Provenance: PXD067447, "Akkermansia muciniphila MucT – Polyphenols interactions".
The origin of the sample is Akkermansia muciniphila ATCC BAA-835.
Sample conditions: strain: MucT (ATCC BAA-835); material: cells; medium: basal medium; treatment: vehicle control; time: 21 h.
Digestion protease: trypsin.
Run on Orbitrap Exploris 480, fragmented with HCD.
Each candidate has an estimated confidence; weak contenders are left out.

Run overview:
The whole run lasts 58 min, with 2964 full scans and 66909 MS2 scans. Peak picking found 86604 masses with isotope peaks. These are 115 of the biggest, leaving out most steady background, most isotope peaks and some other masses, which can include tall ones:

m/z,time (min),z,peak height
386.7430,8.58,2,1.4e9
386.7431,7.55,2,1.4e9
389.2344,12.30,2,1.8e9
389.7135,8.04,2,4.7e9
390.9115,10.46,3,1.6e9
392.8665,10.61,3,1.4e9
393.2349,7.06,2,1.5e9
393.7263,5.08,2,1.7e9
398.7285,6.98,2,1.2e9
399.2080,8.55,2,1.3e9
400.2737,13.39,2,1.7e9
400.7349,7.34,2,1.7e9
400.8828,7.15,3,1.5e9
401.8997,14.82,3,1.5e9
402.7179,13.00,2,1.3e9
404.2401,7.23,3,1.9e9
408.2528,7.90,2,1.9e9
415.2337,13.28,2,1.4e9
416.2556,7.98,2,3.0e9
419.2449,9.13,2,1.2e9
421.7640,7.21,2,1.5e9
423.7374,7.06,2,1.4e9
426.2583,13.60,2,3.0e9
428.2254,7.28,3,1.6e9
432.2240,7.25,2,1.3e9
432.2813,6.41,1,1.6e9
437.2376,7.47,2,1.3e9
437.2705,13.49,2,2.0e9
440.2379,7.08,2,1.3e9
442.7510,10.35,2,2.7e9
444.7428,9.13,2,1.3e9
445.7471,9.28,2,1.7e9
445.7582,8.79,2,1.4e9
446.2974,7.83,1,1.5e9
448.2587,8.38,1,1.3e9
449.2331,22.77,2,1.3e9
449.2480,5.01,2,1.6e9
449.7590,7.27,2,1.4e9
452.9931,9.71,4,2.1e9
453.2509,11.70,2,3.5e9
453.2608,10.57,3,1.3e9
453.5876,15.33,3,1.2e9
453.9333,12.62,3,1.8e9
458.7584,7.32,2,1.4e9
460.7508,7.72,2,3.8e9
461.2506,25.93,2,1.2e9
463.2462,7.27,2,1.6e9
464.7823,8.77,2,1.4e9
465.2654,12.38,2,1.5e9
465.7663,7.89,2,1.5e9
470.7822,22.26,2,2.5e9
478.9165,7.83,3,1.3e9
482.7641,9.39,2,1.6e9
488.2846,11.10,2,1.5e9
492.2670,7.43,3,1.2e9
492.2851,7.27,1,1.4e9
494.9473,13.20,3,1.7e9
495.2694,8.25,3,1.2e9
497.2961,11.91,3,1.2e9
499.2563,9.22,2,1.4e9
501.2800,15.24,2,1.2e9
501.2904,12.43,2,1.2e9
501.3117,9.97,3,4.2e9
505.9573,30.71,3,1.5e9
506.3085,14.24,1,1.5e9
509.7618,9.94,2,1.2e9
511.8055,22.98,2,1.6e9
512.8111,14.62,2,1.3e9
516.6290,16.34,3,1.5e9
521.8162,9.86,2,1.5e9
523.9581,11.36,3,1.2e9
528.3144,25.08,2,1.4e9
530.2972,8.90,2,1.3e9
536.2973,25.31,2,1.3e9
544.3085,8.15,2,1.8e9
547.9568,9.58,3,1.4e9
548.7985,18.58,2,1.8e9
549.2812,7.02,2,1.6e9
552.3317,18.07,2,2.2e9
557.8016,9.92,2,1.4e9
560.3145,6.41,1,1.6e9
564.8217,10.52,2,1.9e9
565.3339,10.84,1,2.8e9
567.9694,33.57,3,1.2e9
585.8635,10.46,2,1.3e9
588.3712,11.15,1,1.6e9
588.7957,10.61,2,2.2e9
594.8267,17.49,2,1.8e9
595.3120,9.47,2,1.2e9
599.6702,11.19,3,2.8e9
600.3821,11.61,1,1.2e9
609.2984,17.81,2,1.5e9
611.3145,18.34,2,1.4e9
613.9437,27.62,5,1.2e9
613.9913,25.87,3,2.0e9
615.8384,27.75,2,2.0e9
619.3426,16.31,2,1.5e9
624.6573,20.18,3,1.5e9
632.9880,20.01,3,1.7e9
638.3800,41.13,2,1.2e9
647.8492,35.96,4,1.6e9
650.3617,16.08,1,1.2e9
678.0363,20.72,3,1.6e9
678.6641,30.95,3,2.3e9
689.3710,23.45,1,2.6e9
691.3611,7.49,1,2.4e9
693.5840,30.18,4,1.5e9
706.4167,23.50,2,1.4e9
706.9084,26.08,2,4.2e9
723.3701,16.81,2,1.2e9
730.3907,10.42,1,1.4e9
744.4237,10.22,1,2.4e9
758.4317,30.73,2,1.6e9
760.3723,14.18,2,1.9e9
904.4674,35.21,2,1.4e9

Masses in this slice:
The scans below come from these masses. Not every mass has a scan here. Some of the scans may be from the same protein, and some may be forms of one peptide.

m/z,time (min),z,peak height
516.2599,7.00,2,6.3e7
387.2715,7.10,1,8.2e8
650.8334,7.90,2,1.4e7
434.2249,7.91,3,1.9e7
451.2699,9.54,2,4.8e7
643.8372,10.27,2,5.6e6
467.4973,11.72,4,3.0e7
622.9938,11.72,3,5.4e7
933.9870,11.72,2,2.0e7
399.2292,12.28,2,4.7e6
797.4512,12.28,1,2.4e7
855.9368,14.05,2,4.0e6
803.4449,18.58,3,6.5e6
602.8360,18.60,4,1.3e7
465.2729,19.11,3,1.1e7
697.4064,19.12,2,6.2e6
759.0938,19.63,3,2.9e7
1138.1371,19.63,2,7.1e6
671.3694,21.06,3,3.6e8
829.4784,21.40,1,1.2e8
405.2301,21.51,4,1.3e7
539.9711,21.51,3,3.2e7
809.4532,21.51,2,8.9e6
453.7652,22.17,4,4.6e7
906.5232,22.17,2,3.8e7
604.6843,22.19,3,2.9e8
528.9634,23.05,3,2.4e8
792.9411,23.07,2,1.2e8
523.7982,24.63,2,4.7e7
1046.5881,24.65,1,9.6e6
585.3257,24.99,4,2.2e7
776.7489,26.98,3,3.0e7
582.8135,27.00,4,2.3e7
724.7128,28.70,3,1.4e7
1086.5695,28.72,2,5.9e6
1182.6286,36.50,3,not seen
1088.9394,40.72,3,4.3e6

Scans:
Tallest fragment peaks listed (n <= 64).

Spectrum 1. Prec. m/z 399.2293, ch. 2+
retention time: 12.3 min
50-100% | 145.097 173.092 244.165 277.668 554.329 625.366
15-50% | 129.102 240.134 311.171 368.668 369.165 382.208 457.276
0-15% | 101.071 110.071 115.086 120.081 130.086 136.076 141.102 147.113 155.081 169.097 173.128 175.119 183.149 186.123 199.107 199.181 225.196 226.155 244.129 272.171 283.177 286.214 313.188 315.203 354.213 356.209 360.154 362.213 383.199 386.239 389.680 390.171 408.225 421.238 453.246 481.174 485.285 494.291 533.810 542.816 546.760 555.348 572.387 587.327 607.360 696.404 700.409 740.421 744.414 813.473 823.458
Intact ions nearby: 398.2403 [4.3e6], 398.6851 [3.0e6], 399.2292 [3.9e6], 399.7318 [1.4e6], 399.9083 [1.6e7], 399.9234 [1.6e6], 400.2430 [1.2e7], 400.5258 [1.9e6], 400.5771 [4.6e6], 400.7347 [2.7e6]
Peptide matches: {"TAAPAAAPK": "99%"}
Protein: Uncharacterized protein (Amuc_0126, B2ULS6)
Interpreted peaks: y1-H2O (129.102); y1-NH3 (130.086); int AP-CO (141.102); a2 (145.097); y1 (147.113); b2-H2O (155.081); int AP (169.097); b2 (173.092); y2-H2O (226.155); int AAP (240.134); b3 (244.129); y2 (244.165); y6++ (277.668); int AAPA (311.171); y7++ (313.188); y3 (315.203); y4 (386.239); int PAAAP (408.225); y5 (457.276); y6 (554.329); y7 (625.366); y8 (696.404)

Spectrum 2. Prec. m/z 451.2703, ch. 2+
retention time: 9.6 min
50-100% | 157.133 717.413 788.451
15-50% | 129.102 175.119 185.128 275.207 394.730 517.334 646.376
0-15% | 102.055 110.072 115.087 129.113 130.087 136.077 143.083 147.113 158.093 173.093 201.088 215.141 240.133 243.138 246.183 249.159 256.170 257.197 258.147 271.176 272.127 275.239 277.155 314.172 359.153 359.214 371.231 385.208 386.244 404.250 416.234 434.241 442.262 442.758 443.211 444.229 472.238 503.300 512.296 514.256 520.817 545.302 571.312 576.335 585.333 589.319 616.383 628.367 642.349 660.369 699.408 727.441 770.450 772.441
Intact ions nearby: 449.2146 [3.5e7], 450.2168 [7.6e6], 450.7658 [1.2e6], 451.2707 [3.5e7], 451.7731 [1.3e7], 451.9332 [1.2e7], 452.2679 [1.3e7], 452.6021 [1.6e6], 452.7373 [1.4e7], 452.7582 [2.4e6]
Peptide matches: {"LAAELEKK": "99%"}
Protein: Uncharacterized protein (Amuc_0126, B2ULS6)
Interpreted peaks: immonium E (102.055); int AA-CO (115.087); y1-H2O (129.102); y1-NH3 (130.087); int AA (143.083); y1 (147.113); a2 (157.133); int AE-CO (173.093); b2 (185.128); int AE (201.088); y2-H2O (257.197); y2 (275.207); int AEL (314.172); y6++ (359.214); int LEK (371.231); b4 (385.208); y3-H2O (386.244); y7++ (394.730); y3 (404.250); prec-H2O++ (442.262); prec-NH3++ (442.758); int AELE (443.211); y4 (517.334); y5-H2O (628.367); y5 (646.376); y6-H2O (699.408); y6 (717.413); y7 (788.451)

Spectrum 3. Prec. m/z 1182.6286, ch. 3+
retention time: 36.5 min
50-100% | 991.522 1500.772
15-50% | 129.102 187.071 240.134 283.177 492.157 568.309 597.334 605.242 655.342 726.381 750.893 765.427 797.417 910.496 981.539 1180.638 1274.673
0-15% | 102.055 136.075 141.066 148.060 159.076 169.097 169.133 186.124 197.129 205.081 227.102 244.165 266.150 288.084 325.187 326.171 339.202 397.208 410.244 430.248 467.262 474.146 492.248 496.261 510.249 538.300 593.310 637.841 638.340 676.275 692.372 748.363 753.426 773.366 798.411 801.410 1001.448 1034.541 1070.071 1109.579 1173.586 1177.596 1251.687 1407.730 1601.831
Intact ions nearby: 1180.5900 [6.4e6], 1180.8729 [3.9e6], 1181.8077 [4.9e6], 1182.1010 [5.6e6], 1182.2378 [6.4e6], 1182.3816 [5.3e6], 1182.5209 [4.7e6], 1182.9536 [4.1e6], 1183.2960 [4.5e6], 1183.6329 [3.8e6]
Peptide matches: {"ALAEAQAAALAQAAGVAPAAVQTPEPSVPEPAPAGGAPK": "90%"}
Protein: Uncharacterized protein (Amuc_0126, B2ULS6)
Interpreted peaks: immonium E (102.055); y1-H2O (129.102); int AP (169.097); int VP-CO (169.133); int VP (197.129); int PE (227.102); int APA (240.134); y2 (244.165); int PAP (266.150); int GVAP (325.187); y8-NH3++ (326.171); int VAPA (339.202); int PAAVQ (467.262); int PEPAP (492.248); y11++ (496.261); int PAAVQT (568.309); y7 (597.334); y14++ (637.841); y14++ M+1 (638.340); b7 (655.342); b8 (726.381); y16++ (750.893); y9 (765.427); b9 (797.417); y17++ (801.410); b10 (910.496); b11 (981.539); y11 (991.522); y22++ (1034.541); y23++ (1070.071); b12 (1109.579); b13 (1180.638); b14 (1251.687); y14 (1274.673); y16 (1500.772); y17 (1601.831)

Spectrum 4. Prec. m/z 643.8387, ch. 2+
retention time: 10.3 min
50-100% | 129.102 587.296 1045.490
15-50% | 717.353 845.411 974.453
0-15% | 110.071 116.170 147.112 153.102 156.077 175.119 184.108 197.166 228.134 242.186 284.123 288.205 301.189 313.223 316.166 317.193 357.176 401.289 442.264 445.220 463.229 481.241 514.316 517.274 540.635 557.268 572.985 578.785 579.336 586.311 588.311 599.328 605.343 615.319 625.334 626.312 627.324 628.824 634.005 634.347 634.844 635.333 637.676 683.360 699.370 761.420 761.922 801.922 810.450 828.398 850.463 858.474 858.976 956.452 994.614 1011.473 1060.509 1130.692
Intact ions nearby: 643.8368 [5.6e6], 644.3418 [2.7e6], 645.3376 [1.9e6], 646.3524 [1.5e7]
Peptide matches: {"IKAEQEAAEAAR": "99%"}
Protein: Uncharacterized protein (Amuc_0126, B2ULS6)
Interpreted peaks: y1 (175.119); b2 (242.186); b3 (313.223); y3 (317.193); b4 (442.264); y5 (517.274); y11-NH3++ (578.785); y11++ (587.296); y6 (588.311); b6 (699.370); y7 (717.353); y8 (845.411); y9 (974.453); y10 (1045.490)

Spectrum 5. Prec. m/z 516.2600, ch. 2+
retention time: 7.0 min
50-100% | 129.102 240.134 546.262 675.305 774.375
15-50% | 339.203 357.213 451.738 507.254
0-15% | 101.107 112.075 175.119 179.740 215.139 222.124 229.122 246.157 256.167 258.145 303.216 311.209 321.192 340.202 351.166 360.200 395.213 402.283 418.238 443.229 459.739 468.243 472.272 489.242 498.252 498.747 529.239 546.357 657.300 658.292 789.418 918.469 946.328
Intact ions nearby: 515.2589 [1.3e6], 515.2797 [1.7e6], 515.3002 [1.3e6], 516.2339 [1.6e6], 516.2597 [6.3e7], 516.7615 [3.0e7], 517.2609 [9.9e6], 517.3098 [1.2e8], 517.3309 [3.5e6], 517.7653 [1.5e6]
Peptide matches: {"EKVEGENAR": "99%"}
Protein: Uncharacterized protein (Amuc_0126, B2ULS6)
Interpreted peaks: immonium K (101.107); y1 (175.119); b2-H2O (240.134); y2 (246.157); b2 (258.145); b3-H2O (339.203); b3 (357.213); y3 (360.200); y8-NH3++ (443.229); y8++ (451.738); b4-H2O (468.243); y4 (489.242); prec-H2O++ (507.254); y5-NH3 (529.239); y5 (546.262); y6-H2O (657.300); y6 (675.305); y7 (774.375)

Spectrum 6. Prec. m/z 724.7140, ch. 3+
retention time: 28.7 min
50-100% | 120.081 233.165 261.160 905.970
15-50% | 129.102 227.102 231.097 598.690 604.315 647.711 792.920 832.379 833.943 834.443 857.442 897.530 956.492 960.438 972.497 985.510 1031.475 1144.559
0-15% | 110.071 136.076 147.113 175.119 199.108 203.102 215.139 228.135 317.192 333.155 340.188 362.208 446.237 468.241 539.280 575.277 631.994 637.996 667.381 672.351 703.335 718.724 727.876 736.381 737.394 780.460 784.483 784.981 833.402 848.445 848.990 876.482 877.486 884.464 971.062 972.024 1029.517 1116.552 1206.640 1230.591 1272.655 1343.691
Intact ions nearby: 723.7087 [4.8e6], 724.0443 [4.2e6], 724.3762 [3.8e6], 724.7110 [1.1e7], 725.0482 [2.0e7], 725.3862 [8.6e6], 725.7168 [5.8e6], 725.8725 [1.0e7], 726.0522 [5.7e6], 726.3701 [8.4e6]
Peptide matches: {"FLTPELQAKLAQEQEEAAR": "99%"}
Protein: Uncharacterized protein (Amuc_0126, B2ULS6)
Interpreted peaks: immonium F (120.081); y1 (175.119); int TP (199.108); int LT (215.139); int PE (227.102); a2 (233.165); b2 (261.160); y3 (317.192); int PEL (340.188); b3 (362.208); y4 (446.237); int PELQA (539.280); y5 (575.277); y16+++ (604.315); y17+++ (637.996); int PELQAK (667.381); y12++ (672.351); y6 (703.335); y13++ (736.381); y14++ (792.920); y7 (832.379); y15-H2O++ (848.445); y15++ (857.442); y16++ (905.970); y17++ (956.492); y8 (960.438); y9 (1031.475); y10 (1144.559); y11 (1272.655); y12 (1343.691)

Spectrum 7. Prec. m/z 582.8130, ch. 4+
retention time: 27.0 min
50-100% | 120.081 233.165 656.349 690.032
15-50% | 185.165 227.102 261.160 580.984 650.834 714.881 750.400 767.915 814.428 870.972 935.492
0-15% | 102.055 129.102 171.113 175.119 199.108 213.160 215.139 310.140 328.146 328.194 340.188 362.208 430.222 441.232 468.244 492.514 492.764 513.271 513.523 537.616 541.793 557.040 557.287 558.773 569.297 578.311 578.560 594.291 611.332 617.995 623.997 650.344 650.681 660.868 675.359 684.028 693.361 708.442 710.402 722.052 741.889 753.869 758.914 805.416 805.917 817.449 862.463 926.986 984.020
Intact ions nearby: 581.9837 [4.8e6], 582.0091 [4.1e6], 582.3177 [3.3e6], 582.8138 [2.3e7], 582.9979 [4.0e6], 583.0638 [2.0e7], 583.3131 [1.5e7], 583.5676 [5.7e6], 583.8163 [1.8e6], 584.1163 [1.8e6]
Compared with scan 6, the neutral mass is about 156.10 Da heavier. Shared peaks include scan 6's b2, b3 and y1. Shifted by that mass, divided by the ion's charge: scan 6's y12++ to 750.400 (y13++ here), y13++ to 814.428 (y14++ here), y14++ to 870.972 (y15++ here), y15++ to 935.492 (y16++ here), y16++ to 984.020 (y17++ here).
Peptide matches: {"FLTPELQAKLAQEQEEAARR": "99%"}
Protein: Uncharacterized protein (Amuc_0126, B2ULS6)
Interpreted peaks: immonium E (102.055); immonium F (120.081); int TP-CO (171.113); y1 (175.119); int TP (199.108); int LT (215.139); int PE (227.102); a2 (233.165); b2 (261.160); int PEL (340.188); b3 (362.208); y7++ (430.222); int LTPE (441.232); int PELQ (468.244); y17++++ (492.514); y17++++ M+1 (492.764); y9++ (558.773); prec-H2O++++ (578.311); prec-NH3++++ (578.560); y15+++ (580.984); y10++ (594.291); y16+++ (623.997); y11++ (650.834); y17+++ (656.349); y18+++ (690.032); y12++ (714.881); y13-NH3++ (741.889); y13++ (750.400); y14-NH3++ (805.917); y14++ (814.428); y15-NH3++ (862.463); y15++ (870.972); y16-NH3++ (926.986); y16++ (935.492); y17++ (984.020)

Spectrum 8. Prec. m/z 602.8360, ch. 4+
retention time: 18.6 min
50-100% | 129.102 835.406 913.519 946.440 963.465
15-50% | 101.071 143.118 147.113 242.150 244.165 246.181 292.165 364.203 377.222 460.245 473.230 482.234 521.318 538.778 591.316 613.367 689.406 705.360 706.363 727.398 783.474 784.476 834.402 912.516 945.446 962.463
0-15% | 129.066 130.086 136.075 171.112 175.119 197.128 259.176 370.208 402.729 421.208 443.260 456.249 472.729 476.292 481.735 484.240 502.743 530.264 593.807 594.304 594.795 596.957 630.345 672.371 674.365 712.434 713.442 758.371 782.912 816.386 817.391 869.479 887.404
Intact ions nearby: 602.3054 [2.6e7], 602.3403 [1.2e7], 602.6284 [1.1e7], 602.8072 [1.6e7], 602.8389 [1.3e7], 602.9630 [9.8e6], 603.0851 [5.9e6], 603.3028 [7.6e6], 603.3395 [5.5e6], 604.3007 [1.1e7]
Peptide matches: {"VFKTAAAPAAAEKSPVAAPESAVPK": "90%"}
Protein: Uncharacterized protein (Amuc_0126, B2ULS6)
Interpreted peaks: y1-H2O (129.102); y1-NH3 (130.086); y1 (147.113); y5-H2O++ (242.150); y2 (244.165); y7++ (364.203); b10-NH3++ (456.249); b4 (476.292); y6 (630.345); b14++ (672.371); y7 (727.398); y9 (869.479)
Probably co-isolated: YKEAVPVLER (2+, m/z 602.34): y1 (175.119); b2 (292.165); b3 (421.208); b5 (591.316); y5 (613.367); y6 (712.434); y7 (783.474); y8 (912.516)

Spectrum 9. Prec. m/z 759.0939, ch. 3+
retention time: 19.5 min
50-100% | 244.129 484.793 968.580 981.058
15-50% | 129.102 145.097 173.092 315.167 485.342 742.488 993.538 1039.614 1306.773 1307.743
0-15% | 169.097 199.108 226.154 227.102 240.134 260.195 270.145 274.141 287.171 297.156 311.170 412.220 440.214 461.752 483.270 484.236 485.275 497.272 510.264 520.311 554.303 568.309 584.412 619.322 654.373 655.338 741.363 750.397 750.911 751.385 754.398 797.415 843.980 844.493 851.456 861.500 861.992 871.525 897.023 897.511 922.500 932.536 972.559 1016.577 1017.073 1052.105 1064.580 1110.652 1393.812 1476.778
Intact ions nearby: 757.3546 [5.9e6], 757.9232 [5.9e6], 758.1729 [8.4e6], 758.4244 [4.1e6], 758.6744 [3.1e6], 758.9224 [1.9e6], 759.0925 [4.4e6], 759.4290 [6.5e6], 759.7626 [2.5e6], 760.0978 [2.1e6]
Peptide matches: {"TAAAPAAAEKSPVAAPESAVPKLK": "99%"}
Protein: Uncharacterized protein (Amuc_0126, B2ULS6)
Interpreted peaks: y1-H2O (129.102); a2 (145.097); int AP (169.097); b2 (173.092); int PE-CO (199.108); int PK (226.154); int PE (227.102); int AAP (240.134); b3 (244.129); y2 (260.195); a4 (287.171); b4-H2O (297.156); int AAAP (311.170); b4 (315.167); b5 (412.220); int PAAAE (440.214); y9++ (484.793); y4 (485.342); y10++ (520.311); int PAAAEK (568.309); y5 (584.412); y7 (742.488); y17++ (861.500); y8 (871.525); y19++ (932.536); y9 (968.580); y20++ (981.058); y21++ (1016.577); y21++ M+1 (1017.073); y10 (1039.614); y22++ (1052.105); y11 (1110.652); y13 (1306.773); y14 (1393.812)

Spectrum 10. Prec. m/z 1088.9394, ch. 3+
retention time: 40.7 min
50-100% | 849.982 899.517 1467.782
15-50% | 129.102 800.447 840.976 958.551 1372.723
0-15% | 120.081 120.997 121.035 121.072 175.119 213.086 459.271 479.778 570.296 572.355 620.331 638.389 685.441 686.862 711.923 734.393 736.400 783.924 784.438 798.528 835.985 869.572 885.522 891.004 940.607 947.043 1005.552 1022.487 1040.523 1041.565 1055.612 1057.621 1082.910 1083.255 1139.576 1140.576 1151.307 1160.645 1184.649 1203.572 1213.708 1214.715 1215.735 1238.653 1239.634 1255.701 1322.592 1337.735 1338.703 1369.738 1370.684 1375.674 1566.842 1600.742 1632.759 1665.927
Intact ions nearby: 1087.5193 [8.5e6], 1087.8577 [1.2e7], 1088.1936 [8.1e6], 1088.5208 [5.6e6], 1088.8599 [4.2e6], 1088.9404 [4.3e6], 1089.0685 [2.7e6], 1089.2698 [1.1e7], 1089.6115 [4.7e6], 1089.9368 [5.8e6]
Peptide matches: {"LFDSKNLSRVPDVKVVPDAEDAALLLANVR": "99%"}
Protein: Uncharacterized protein (Amuc_0126, B2ULS6)
Interpreted peaks: immonium F (120.081); y1 (175.119); int PD (213.086); y4 (459.271); y5 (572.355); int PDVKVV (638.389); y6 (685.441); b12++ (686.862); y14++ (734.393); b13++ (736.400); y15++ (783.924); y7 (798.528); b14++ (800.447); b15-H2O++ (840.976); b15++ (849.982); y8 (869.572); b16-NH3++ (891.004); b16++ (899.517); y9 (940.607); y18++ (947.043); b18++ (1005.552); y10 (1055.612); prec-NH3+++ (1083.255); b10 (1160.645); y11 (1184.649); y12-NH3 (1238.653); y12 (1255.701); y25++ (1337.735); b25-NH3++ (1338.703); b12 (1372.723); y14 (1467.782); y15 (1566.842); y16 (1665.927)
Probably co-isolated: VSQVIHDFNVVVIDGGAADLGVVPGSKLAVMR (3+, m/z 1088.26): y9 (958.551); b9 (1040.523); y10 (1057.621); y12 (1213.708)

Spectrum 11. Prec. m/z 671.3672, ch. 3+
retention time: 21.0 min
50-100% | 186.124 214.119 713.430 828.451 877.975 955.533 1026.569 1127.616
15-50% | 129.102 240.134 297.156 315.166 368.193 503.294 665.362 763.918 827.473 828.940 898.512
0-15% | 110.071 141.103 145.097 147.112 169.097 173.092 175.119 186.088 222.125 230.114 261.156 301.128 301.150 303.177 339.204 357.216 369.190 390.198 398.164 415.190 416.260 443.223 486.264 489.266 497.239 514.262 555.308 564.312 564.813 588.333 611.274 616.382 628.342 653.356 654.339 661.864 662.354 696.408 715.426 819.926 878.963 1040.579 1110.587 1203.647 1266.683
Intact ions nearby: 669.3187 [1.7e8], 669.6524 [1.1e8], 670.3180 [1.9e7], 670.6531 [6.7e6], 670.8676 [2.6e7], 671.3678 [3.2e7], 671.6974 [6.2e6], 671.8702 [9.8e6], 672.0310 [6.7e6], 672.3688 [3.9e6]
Peptide matches: {"EKVEGENARLNALVVEGGK": "90%"}
Protein: Uncharacterized protein (Amuc_0126, B2ULS6)
Interpreted peaks: y1-H2O (129.102); y1 (147.112); y2-H2O (186.124); b2-H2O (240.134); y3 (261.156); b3-H2O (339.204); b3 (357.216); y4 (390.198); y5 (489.266); y6 (588.333); prec-H2O+++ (665.362); y15++ (763.918); y16-NH3++ (819.926); y17++ (877.975)
Probably co-isolated: NVTAGANPISLQR (2+, m/z 670.87): y1 (175.119); b2 (214.119); y2 (303.177); b3 (315.166); y3 (416.260); b5 (443.223); y4 (503.294); b6 (514.262); y5 (616.382); y6 (713.430); y7 (827.473); y8 (898.512); y9 (955.533); y10 (1026.569); y11 (1127.616)

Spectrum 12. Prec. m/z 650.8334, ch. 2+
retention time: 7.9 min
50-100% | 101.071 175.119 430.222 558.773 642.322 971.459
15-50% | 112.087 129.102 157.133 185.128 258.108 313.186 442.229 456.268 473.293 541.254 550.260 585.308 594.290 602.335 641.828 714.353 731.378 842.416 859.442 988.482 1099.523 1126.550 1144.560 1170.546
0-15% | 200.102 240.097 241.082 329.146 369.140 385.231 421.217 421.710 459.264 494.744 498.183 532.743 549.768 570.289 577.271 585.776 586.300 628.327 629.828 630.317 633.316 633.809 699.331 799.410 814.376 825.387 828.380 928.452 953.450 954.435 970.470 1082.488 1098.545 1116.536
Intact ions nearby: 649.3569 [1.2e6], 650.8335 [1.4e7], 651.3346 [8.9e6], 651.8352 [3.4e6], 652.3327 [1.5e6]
Against scan 7, this peptide measures about 1027.57 Da lighter. Shared peaks include that scan's y1, y7++, y9++ and y10++.
Peptide matches: {"LAQEQEEAARR": "99%"}
Protein: Uncharacterized protein (Amuc_0126, B2ULS6)
Interpreted peaks: immonium Q (101.071); immonium R-NH3 (112.087); a2 (157.133); y1 (175.119); b2 (185.128); int AQ (200.102); int QE-H2O (240.097); int QE (258.108); b3 (313.186); int AQE (329.146); y3-NH3 (385.231); y7-H2O++ (421.217); y7-NH3++ (421.710); y7++ (430.222); b4 (442.229); y4-NH3 (456.268); y4 (473.293); y8++ (494.744); y9-H2O++ (549.768); y9-NH3++ (550.260); y9++ (558.773); b5 (570.289); y5-NH3 (585.308); y10-NH3++ (585.776); y10++ (594.290); y5 (602.335); prec-H2O++ (641.828); prec-NH3++ (642.322); b6 (699.331); y6-NH3 (714.353); y6 (731.378); b7 (828.380); y7-NH3 (842.416); y7 (859.442); y8-H2O (970.470); y8-NH3 (971.459); y8 (988.482); a10 (1098.545); y9-NH3 (1099.523); y9 (1116.536); b10 (1126.550); y10-NH3 (1170.546)

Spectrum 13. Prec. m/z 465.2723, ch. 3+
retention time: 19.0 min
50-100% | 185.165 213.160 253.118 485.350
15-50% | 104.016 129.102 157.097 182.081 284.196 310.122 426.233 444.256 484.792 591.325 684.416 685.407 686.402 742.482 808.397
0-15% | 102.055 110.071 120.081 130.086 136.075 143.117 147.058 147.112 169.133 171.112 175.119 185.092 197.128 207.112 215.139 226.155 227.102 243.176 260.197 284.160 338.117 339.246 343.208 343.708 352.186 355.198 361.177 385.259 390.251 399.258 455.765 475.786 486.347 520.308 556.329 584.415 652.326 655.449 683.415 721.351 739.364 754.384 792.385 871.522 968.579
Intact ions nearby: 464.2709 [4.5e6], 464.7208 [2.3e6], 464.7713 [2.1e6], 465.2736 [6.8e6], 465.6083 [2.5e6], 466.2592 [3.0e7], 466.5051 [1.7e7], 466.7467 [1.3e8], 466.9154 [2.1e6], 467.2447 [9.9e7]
Compared with scan 9, the neutral mass is about 881.46 Da lighter. Shared peaks include that scan's y2, y5, y7, y8, y9, y9++ and y10++.
Peptide matches: {"SPVAAPESAVPKLK": "99%"}
Protein: Uncharacterized protein (Amuc_0126, B2ULS6)
Interpreted peaks: immonium E (102.055); y1-H2O (129.102); y1-NH3 (130.086); y1 (147.112); a2 (157.097); b2 (185.092); y4++ (243.176); y2 (260.197); b3 (284.160); y5-NH3++ (284.196); b4 (355.198); b5 (426.233); y9-H2O++ (475.786); y9++ (484.792); y10++ (520.308); y5 (584.415); b7 (652.326); y6 (655.449); b8-H2O (721.351); b8 (739.364); y7 (742.482); b9-H2O (792.385); y8 (871.522); y9 (968.579)

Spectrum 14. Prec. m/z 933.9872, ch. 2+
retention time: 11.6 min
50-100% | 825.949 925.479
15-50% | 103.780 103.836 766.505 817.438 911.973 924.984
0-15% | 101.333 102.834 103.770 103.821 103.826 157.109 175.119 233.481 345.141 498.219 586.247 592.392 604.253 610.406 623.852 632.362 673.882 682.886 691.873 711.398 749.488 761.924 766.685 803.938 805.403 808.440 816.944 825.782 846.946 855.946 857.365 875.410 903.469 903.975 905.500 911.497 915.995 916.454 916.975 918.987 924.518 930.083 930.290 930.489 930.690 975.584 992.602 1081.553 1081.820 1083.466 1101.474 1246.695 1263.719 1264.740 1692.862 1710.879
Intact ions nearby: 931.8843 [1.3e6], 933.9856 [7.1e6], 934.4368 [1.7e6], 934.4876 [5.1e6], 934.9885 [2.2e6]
Peptide matches: {"TDQTGTPSSPEPPKLRR": "99%"}
Protein: Uncharacterized protein (Amuc_0126, B2ULS6)
Interpreted peaks: y1-H2O (157.109); y1 (175.119); b3 (345.141); int PSSPE (498.219); b6-H2O (586.247); int PPKLR (592.392); b6 (604.253); y11-NH3++ (623.852); y11++ (632.362); y12-H2O++ (673.882); y12++ (682.886); y13++ (711.398); y6-NH3 (749.488); y14++ (761.924); y6 (766.505); y15-H2O++ (816.944); y15-NH3++ (817.438); y15++ (825.949); b9-H2O (857.365); prec-H2O++ (924.984); prec-NH3++ (925.479); y8-NH3 (975.584); y8 (992.602); b11-H2O (1083.466); b11 (1101.474); y11-NH3 (1246.695); y11 (1263.719); b16 (1692.862)

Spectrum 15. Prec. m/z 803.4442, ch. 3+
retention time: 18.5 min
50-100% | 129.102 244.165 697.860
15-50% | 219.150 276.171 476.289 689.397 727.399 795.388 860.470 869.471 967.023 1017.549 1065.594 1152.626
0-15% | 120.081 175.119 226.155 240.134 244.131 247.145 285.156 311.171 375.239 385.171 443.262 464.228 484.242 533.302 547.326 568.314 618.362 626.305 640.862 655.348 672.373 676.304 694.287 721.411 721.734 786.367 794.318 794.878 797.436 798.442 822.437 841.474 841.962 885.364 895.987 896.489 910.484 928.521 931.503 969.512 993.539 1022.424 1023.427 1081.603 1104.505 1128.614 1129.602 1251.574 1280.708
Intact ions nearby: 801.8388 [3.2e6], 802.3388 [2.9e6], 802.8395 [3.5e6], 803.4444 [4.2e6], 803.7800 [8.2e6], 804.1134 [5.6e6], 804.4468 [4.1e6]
Same neutral mass as scan 8, at another charge and at about the same time. Shared peaks include that scan's b4, b14++, y2, y7 and y9.
Peptide matches: {"VFKTAAAPAAAEKSPVAAPESAVPK": "99%"}
Protein: Uncharacterized protein (Amuc_0126, B2ULS6)
Interpreted peaks: immonium F (120.081); y1-H2O (129.102); a2 (219.150); y2-H2O (226.155); int AAP (240.134); int TAA (244.131); y2 (244.165); b2 (247.145); int FK (276.171); int AAAP (311.171); b3 (375.239); int APES (385.171); b4 (476.289); int PESAV (484.242); y11++ (533.302); b5 (547.326); y12-NH3++ (568.314); b6 (618.362); y13++ (640.862); b14++ (672.373); b7 (689.397); y7 (727.399); prec-H2O+++ (797.436); y8 (798.442); b18++ (841.474); y18++ (860.470); y9 (869.471); y19++ (895.987); y19++ M+1 (896.489); b10 (928.521); y20++ (931.503); y21++ (967.023); y22++ (1017.549); y11 (1065.594); y23++ (1081.603); b12 (1128.614); y12 (1152.626); y13 (1280.708)
Probably co-isolated: GNLAFNADKPDGTMR (2+, m/z 803.89): y1 (175.119); b3 (285.156); y4 (464.228); y10 (1104.505); y11 (1251.574)

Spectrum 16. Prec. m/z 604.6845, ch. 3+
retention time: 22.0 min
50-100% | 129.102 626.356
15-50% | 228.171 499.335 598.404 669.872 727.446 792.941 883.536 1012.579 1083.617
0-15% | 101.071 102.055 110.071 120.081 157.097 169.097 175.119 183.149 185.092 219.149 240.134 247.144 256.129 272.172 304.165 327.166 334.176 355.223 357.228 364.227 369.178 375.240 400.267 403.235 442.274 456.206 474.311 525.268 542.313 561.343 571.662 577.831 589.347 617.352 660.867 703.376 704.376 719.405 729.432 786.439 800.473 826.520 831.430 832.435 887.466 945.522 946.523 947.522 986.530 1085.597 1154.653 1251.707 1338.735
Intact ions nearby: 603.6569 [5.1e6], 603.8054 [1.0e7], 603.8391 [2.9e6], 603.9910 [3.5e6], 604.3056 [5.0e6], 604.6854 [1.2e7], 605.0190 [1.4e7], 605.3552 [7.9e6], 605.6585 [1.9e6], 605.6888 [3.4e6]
Peptide matches: {"VKFVSPAAEGVEVVKPR": "99%"}
Protein: Uncharacterized protein (Amuc_0126, B2ULS6)
Interpreted peaks: immonium E (102.055); immonium F (120.081); int GV-CO (129.102); int GV (157.097); int PA (169.097); y1 (175.119); int SP (185.092); int FV-CO (219.149); b2 (228.171); int PAA (240.134); int FV (247.144); int SPA (256.129); y2 (272.172); int SPAA (327.166); int FVS (334.176); y6-H2O++ (355.223); b3-H2O (357.228); y6++ (364.227); int PAAE (369.178); b3 (375.240); y3 (400.267); y8++ (442.274); b4 (474.311); y4 (499.335); int PAAEGV (525.268); y10++ (542.313); b5 (561.343); y16+++ (571.662); y11++ (577.831); y5 (598.404); y12-H2O++ (617.352); y12++ (626.356); y13-H2O++ (660.867); y13++ (669.872); y14++ (719.405); y6 (727.446); b7 (729.432); y15++ (792.941); b8 (800.473); y7 (826.520); y8 (883.536); b10 (986.530); y9 (1012.579); y10 (1083.617); b11 (1085.597); y11 (1154.653); y12 (1251.707); y13 (1338.735)

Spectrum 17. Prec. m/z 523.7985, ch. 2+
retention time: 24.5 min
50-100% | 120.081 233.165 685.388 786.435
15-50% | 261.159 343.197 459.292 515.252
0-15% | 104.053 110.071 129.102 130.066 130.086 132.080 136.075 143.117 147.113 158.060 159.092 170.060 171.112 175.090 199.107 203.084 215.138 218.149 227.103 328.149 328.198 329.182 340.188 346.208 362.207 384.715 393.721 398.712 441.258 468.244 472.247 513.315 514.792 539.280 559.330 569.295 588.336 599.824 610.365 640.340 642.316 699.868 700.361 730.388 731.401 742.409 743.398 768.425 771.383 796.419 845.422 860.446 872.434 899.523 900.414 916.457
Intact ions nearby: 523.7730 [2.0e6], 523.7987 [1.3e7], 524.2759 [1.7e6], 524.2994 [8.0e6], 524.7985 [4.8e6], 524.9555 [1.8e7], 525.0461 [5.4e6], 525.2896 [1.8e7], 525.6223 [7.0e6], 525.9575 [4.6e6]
Against scan 6, this peptide measures about 1125.54 Da lighter. The peaks in common include scan 6's b2 and b3. Moved by the same mass, divided by the ion's charge: that scan's y11 to 147.113 (y1 here), y12 to 218.149 (y2 here), y16++ to 343.197 (y6++ here), y17++ to 393.721 (y7++ here).
Peptide matches: {"FLTPELQAK": "99%"}
Protein: Uncharacterized protein (Amuc_0126, B2ULS6)
Interpreted peaks: immonium F (120.081); y1-H2O (129.102); y1-NH3 (130.086); y1 (147.113); int TP-CO (171.112); int TP (199.107); int LT (215.138); y2 (218.149); int PE (227.103); a2 (233.165); b2 (261.159); int TPE (328.149); y3-H2O (328.198); y3-NH3 (329.182); int PEL (340.188); y6++ (343.197); y3 (346.208); b3 (362.207); y7-H2O++ (384.715); y7++ (393.721); y4 (459.292); int PELQ (468.244); prec-H2O++ (514.792); int PELQA (539.280); y5 (588.336); y6 (685.388); y7-H2O (768.425); y7 (786.435); y8 (899.523)

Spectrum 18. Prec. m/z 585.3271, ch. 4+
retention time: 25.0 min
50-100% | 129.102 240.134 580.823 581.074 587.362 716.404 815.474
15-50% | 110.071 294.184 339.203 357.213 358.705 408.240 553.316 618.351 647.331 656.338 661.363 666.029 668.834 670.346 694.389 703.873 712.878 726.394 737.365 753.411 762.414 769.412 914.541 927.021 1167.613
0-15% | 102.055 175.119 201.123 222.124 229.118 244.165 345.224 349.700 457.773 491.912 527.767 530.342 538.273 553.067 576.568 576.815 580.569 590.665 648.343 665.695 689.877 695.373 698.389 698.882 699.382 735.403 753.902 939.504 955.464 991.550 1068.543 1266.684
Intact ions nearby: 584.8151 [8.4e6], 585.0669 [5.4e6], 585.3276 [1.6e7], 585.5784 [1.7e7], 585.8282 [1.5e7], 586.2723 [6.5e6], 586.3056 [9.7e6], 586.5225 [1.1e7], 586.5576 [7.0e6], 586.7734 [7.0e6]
Relative to scan 11, this peptide measures about 326.20 Da heavier. Shared peaks include scan 11's b3. Moved by the same mass, divided by the ion's charge: scan 11's y3 to 587.362 (y6 here), y4 to 716.404 (y7 here), y5 to 815.474 (y8 here), y6 to 914.541 (y9 here), y15++ to 927.021 (y18++ here).
Peptide matches: {"EKVEGENARLNALVVEGGKLGR": "99%"}
Protein: Uncharacterized protein (Amuc_0126, B2ULS6)
Interpreted peaks: a1 (102.055); y1 (175.119); int VE-CO (201.123); int VE (229.118); b2-H2O (240.134); y6++ (294.184); b3-H2O (339.203); y3 (345.224); y7-H2O++ (349.700); b3 (357.213); y7++ (358.705); y8++ (408.240); y9++ (457.773); y5 (530.342); y21++++ (553.067); y21++++ M+1 (553.316); prec-H2O++++ (580.823); prec-NH3++++ (581.074); y6 (587.362); y18+++ (618.351); b12-H2O++ (647.331); b12++ (656.338); y19+++ (661.363); y20+++ (694.389); y7-H2O (698.389); y7-NH3 (699.382); b13-H2O++ (703.873); b13++ (712.878); y7 (716.404); b14-H2O++ (753.411); b14-NH3++ (753.902); b14++ (762.414); y8 (815.474); y9 (914.541); y18++ (927.021); y19++ (991.550)

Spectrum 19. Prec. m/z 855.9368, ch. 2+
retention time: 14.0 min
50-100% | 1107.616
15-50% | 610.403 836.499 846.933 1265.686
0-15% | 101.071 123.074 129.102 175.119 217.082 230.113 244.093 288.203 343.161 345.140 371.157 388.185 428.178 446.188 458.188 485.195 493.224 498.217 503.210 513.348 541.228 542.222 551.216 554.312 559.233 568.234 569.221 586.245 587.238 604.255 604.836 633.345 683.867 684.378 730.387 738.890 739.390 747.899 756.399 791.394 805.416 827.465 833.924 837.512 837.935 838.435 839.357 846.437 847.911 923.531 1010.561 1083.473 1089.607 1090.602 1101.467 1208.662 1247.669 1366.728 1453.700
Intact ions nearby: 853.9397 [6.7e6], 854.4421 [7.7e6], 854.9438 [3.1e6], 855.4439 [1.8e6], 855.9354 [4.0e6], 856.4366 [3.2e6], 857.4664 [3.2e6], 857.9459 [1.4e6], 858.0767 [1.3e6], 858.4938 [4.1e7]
Compared with scan 14, this peptide measures about 156.10 Da lighter. Shared peaks include scan 14's b3, b6, b11 and y1. Moved by the same mass, divided by the ion's charge: that scan's y6 to 610.403 (y5 here), y8 to 836.499 (y7 here), y11 to 1107.616 (y10 here), y11++ to 554.312 (y10++ here), y12++ to 604.836 (y11++ here).
Peptide matches: {"TDQTGTPSSPEPPKLR": "99%"}
Protein: Uncharacterized protein (Amuc_0126, B2ULS6)
Interpreted peaks: immonium Q (101.071); y1 (175.119); b2 (217.082); int QT (230.113); int DQ (244.093); y2 (288.203); int GTPS (343.161); b3 (345.140); int QTGT (388.185); b4-H2O (428.178); b4 (446.188); b5-H2O (485.195); int PSSPE (498.217); b5 (503.210); y4 (513.348); y10++ (554.312); b6-H2O (586.245); b6 (604.255); y11++ (604.836); y5 (610.403); y12++ (633.345); y13++ (683.867); y14-H2O++ (738.890); y14-NH3++ (739.390); y14++ (747.899); y15++ (805.416); y7 (836.499); prec-H2O++ (846.933); y8 (923.531); y9 (1010.561); y10-H2O (1089.607); b11 (1101.467); y10 (1107.616); y11 (1208.662); y12-H2O (1247.669); y12 (1265.686); y13 (1366.728)

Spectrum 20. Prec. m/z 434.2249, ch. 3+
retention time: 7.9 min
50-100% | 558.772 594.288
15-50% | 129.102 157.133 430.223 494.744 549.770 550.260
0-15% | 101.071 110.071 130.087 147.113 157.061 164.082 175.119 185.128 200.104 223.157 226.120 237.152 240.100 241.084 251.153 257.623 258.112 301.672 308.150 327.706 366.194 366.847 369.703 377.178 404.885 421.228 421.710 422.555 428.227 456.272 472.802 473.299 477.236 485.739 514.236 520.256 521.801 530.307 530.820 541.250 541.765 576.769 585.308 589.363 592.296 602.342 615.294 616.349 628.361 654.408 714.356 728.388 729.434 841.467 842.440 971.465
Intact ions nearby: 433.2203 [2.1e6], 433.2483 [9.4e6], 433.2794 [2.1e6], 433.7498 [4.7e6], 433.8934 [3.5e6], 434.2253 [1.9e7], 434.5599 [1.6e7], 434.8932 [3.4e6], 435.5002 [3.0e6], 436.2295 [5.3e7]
Same neutral mass as scan 12, at another charge and at about the same time. The peaks in common include that scan's b2, y1, y4, y5, y7++, y8++, y9++ and y10++.
Peptide matches: {"LAQEQEEAARR": "99%"}
Protein: Uncharacterized protein (Amuc_0126, B2ULS6)
Interpreted peaks: immonium Q (101.071); a2 (157.133); y1 (175.119); b2 (185.128); int AQ (200.104); y4++ (237.152); y5++ (301.672); y6++ (366.194); y7-NH3++ (421.710); int EAAR (428.227); y7++ (430.223); y4-NH3 (456.272); y4 (473.299); y8-H2O++ (485.739); y8++ (494.744); y9-H2O++ (549.770); y9-NH3++ (550.260); y9++ (558.772); y5-NH3 (585.308); y10++ (594.288); y5 (602.342); y6-NH3 (714.356); y8-NH3 (971.465)

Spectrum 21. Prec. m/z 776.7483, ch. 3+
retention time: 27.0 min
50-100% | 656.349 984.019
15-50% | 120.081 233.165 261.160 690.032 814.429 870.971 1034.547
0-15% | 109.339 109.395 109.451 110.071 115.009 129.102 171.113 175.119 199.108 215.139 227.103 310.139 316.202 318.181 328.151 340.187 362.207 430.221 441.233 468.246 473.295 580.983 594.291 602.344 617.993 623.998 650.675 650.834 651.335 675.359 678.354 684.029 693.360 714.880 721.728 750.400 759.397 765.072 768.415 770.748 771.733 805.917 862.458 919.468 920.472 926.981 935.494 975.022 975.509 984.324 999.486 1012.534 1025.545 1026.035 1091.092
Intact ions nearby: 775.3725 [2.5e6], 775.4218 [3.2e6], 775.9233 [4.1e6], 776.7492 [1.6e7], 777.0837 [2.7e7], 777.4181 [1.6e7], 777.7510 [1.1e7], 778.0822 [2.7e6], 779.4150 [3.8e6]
Same neutral mass as scan 7, at another charge and at about the same time. Recurring here: scan 7's y12++, y13++, y14++, y15++, y16++, y17++, y17+++ and y18+++.
Peptide matches: {"FLTPELQAKLAQEQEEAARR": "99%"}
Protein: Uncharacterized protein (Amuc_0126, B2ULS6)
Interpreted peaks: immonium F (120.081); int TP-CO (171.113); y1 (175.119); int TP (199.108); int LT (215.139); int PE (227.103); a2 (233.165); b2 (261.160); int TPE-H2O (310.139); int TPE (328.151); int PEL (340.187); b3 (362.207); y7++ (430.221); int LTPE (441.233); int PELQ (468.246); y4 (473.295); y10++ (594.291); y11++ (650.834); y11++ M+1 (651.335); y17+++ (656.349); y18+++ (690.032); y12++ (714.880); y13++ (750.400); prec-H2O+++ (770.748); y14-NH3++ (805.917); y14++ (814.429); y15-NH3++ (862.458); y15++ (870.971); b16-H2O++ (919.468); y16-NH3++ (926.981); y16++ (935.494); y17-H2O++ (975.022); y17-NH3++ (975.509); y17++ (984.019); y18-H2O++ (1025.545); y18-NH3++ (1026.035); y18++ (1034.547); y19++ (1091.092)

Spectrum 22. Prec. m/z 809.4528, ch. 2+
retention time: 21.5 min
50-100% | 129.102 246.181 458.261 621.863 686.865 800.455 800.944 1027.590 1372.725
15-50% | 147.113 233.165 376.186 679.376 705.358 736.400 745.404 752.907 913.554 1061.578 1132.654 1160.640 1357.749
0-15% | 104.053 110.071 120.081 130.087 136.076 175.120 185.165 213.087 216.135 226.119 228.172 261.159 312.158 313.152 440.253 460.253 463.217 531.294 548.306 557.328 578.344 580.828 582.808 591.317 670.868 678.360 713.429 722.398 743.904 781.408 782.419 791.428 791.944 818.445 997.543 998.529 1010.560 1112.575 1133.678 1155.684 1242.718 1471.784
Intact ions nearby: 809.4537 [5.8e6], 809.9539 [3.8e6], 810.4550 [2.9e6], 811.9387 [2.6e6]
Relative to scan 10, the neutral mass is about 1646.91 Da lighter. Recurring here: that scan's b10, b12, b12++ and b13++.
Peptide matches: {"LFDSKNLSRVPDVK": "99%"}
Protein: Uncharacterized protein (Amuc_0126, B2ULS6)
Interpreted peaks: immonium F (120.081); y1-H2O (129.102); y1-NH3 (130.087); y1 (147.113); int PD (213.087); int SK (216.135); y2-H2O (228.172); a2 (233.165); y2 (246.181); b2 (261.159); int VPD (312.158); b3 (376.186); y4-H2O (440.253); y4 (458.261); b4 (463.217); b9++ (531.294); y5 (557.328); y10++ (578.344); b10++ (580.828); b5 (591.317); y11++ (621.863); y12-NH3++ (670.868); b12-NH3++ (678.360); y12++ (679.376); b12++ (686.865); b6 (705.358); y6 (713.429); b13++ (736.400); y13-H2O++ (743.904); y13++ (752.907); y7 (800.455); prec-NH3++ (800.944); b7 (818.445); y8 (913.554); y9-NH3 (1010.560); y9 (1027.590); b9 (1061.578); a10 (1132.654); y10 (1155.684); b10 (1160.640); y11 (1242.718); y12 (1357.749); b12 (1372.725); b13 (1471.784)

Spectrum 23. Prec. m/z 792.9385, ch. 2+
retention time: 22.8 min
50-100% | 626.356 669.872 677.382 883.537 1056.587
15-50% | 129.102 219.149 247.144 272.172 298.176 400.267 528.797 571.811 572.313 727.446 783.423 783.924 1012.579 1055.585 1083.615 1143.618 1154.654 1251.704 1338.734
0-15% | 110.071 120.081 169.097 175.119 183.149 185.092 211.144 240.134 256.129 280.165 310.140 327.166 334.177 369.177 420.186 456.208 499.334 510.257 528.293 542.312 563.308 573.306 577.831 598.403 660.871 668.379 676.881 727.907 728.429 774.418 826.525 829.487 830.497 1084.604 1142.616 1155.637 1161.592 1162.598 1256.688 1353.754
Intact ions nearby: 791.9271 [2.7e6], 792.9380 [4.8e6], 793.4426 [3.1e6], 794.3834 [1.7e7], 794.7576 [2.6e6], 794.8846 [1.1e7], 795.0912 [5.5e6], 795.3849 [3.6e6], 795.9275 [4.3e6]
Relative to scan 16, the neutral mass is about 227.17 Da lighter. Shared peaks include that scan's y10, y10++, y11, y11++, y12, y12++, y13 and y13++. Moved by the same mass: scan 16's b4 to 247.144 (b2 here), b5 to 334.177 (b3 here), b8 to 573.306 (b6 here).
Peptide matches: {"FVSPAAEGVEVVKPR": "99%"}
Protein: Uncharacterized protein (Amuc_0126, B2ULS6)
Interpreted peaks: immonium F (120.081); int PA (169.097); y1 (175.119); int SP (185.092); a2 (219.149); int PAA (240.134); b2 (247.144); int SPA (256.129); y2 (272.172); int SPAA (327.166); b3 (334.177); int PAAE (369.177); y3 (400.267); y4 (499.334); y10++ (542.312); b6 (573.306); y11++ (577.831); y5 (598.403); y12++ (626.356); y13-H2O++ (660.871); y13++ (669.872); y6 (727.446); y8 (883.537); y9 (1012.579); y10 (1083.615); y11 (1154.654); y12 (1251.704); y13 (1338.734)

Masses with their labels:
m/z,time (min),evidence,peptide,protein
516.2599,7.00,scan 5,EKVEGENAR,Uncharacterized protein (B2ULS6)
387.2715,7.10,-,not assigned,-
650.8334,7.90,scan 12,LAQEQEEAARR,Uncharacterized protein (B2ULS6)
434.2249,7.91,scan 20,LAQEQEEAARR,Uncharacterized protein (B2ULS6)
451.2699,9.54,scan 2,LAAELEKK,Uncharacterized protein (B2ULS6)
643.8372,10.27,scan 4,IKAEQEAAEAAR,Uncharacterized protein (B2ULS6)
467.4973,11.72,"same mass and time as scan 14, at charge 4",TDQTGTPSSPEPPKLRR,Uncharacterized protein (B2ULS6)
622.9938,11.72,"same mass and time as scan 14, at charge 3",TDQTGTPSSPEPPKLRR,Uncharacterized protein (B2ULS6)
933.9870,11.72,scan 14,TDQTGTPSSPEPPKLRR,Uncharacterized protein (B2ULS6)
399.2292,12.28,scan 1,TAAPAAAPK,Uncharacterized protein (B2ULS6)
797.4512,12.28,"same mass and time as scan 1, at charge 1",TAAPAAAPK,Uncharacterized protein (B2ULS6)
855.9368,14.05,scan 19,TDQTGTPSSPEPPKLR,Uncharacterized protein (B2ULS6)
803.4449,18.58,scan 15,VFKTAAAPAAAEKSPVAAPESAVPK,Uncharacterized protein (B2ULS6)
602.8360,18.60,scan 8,VFKTAAAPAAAEKSPVAAPESAVPK,Uncharacterized protein (B2ULS6)
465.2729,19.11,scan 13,SPVAAPESAVPKLK,Uncharacterized protein (B2ULS6)
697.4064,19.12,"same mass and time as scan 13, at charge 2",SPVAAPESAVPKLK,Uncharacterized protein (B2ULS6)
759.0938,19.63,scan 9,TAAAPAAAEKSPVAAPESAVPKLK,Uncharacterized protein (B2ULS6)
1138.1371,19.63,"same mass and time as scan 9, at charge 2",TAAAPAAAEKSPVAAPESAVPKLK,Uncharacterized protein (B2ULS6)
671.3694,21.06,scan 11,EKVEGENARLNALVVEGGK,Uncharacterized protein (B2ULS6)
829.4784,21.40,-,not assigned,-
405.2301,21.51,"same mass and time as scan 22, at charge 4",LFDSKNLSRVPDVK,Uncharacterized protein (B2ULS6)
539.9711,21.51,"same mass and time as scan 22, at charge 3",LFDSKNLSRVPDVK,Uncharacterized protein (B2ULS6)
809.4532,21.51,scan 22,LFDSKNLSRVPDVK,Uncharacterized protein (B2ULS6)
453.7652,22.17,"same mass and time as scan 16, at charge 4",VKFVSPAAEGVEVVKPR,Uncharacterized protein (B2ULS6)
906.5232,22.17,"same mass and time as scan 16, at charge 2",VKFVSPAAEGVEVVKPR,Uncharacterized protein (B2ULS6)
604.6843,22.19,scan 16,VKFVSPAAEGVEVVKPR,Uncharacterized protein (B2ULS6)
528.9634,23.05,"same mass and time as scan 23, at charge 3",FVSPAAEGVEVVKPR,Uncharacterized protein (B2ULS6)
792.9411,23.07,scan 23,FVSPAAEGVEVVKPR,Uncharacterized protein (B2ULS6)
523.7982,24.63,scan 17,FLTPELQAK,Uncharacterized protein (B2ULS6)
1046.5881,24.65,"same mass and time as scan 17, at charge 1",FLTPELQAK,Uncharacterized protein (B2ULS6)
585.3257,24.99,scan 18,EKVEGENARLNALVVEGGKLGR,Uncharacterized protein (B2ULS6)
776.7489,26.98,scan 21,FLTPELQAKLAQEQEEAARR,Uncharacterized protein (B2ULS6)
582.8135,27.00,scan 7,FLTPELQAKLAQEQEEAARR,Uncharacterized protein (B2ULS6)
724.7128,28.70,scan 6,FLTPELQAKLAQEQEEAAR,Uncharacterized protein (B2ULS6)
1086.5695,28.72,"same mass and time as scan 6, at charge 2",FLTPELQAKLAQEQEEAAR,Uncharacterized protein (B2ULS6)
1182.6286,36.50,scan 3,ALAEAQAAALAQAAGVAPAAVQTPEPSVPEPAPAGGAPK,Uncharacterized protein (B2ULS6)
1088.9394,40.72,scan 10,LFDSKNLSRVPDVKVVPDAEDAALLLANVR,Uncharacterized protein (B2ULS6)

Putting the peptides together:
- Scans 1, 2, 3, 4, 5, 6, 7, 8, 9, 10, 11, 12, 13, 14, 15, 16, 17, 18, 19, 20, 21, 22 and 23: 20 peptides of Uncharacterized protein (Amuc_0126, B2ULS6). These scans cover residues 2-18, 22-67, 109-120, 139-146, 175-213, 216-242, 336-357 and 360-389 of its 769 residues.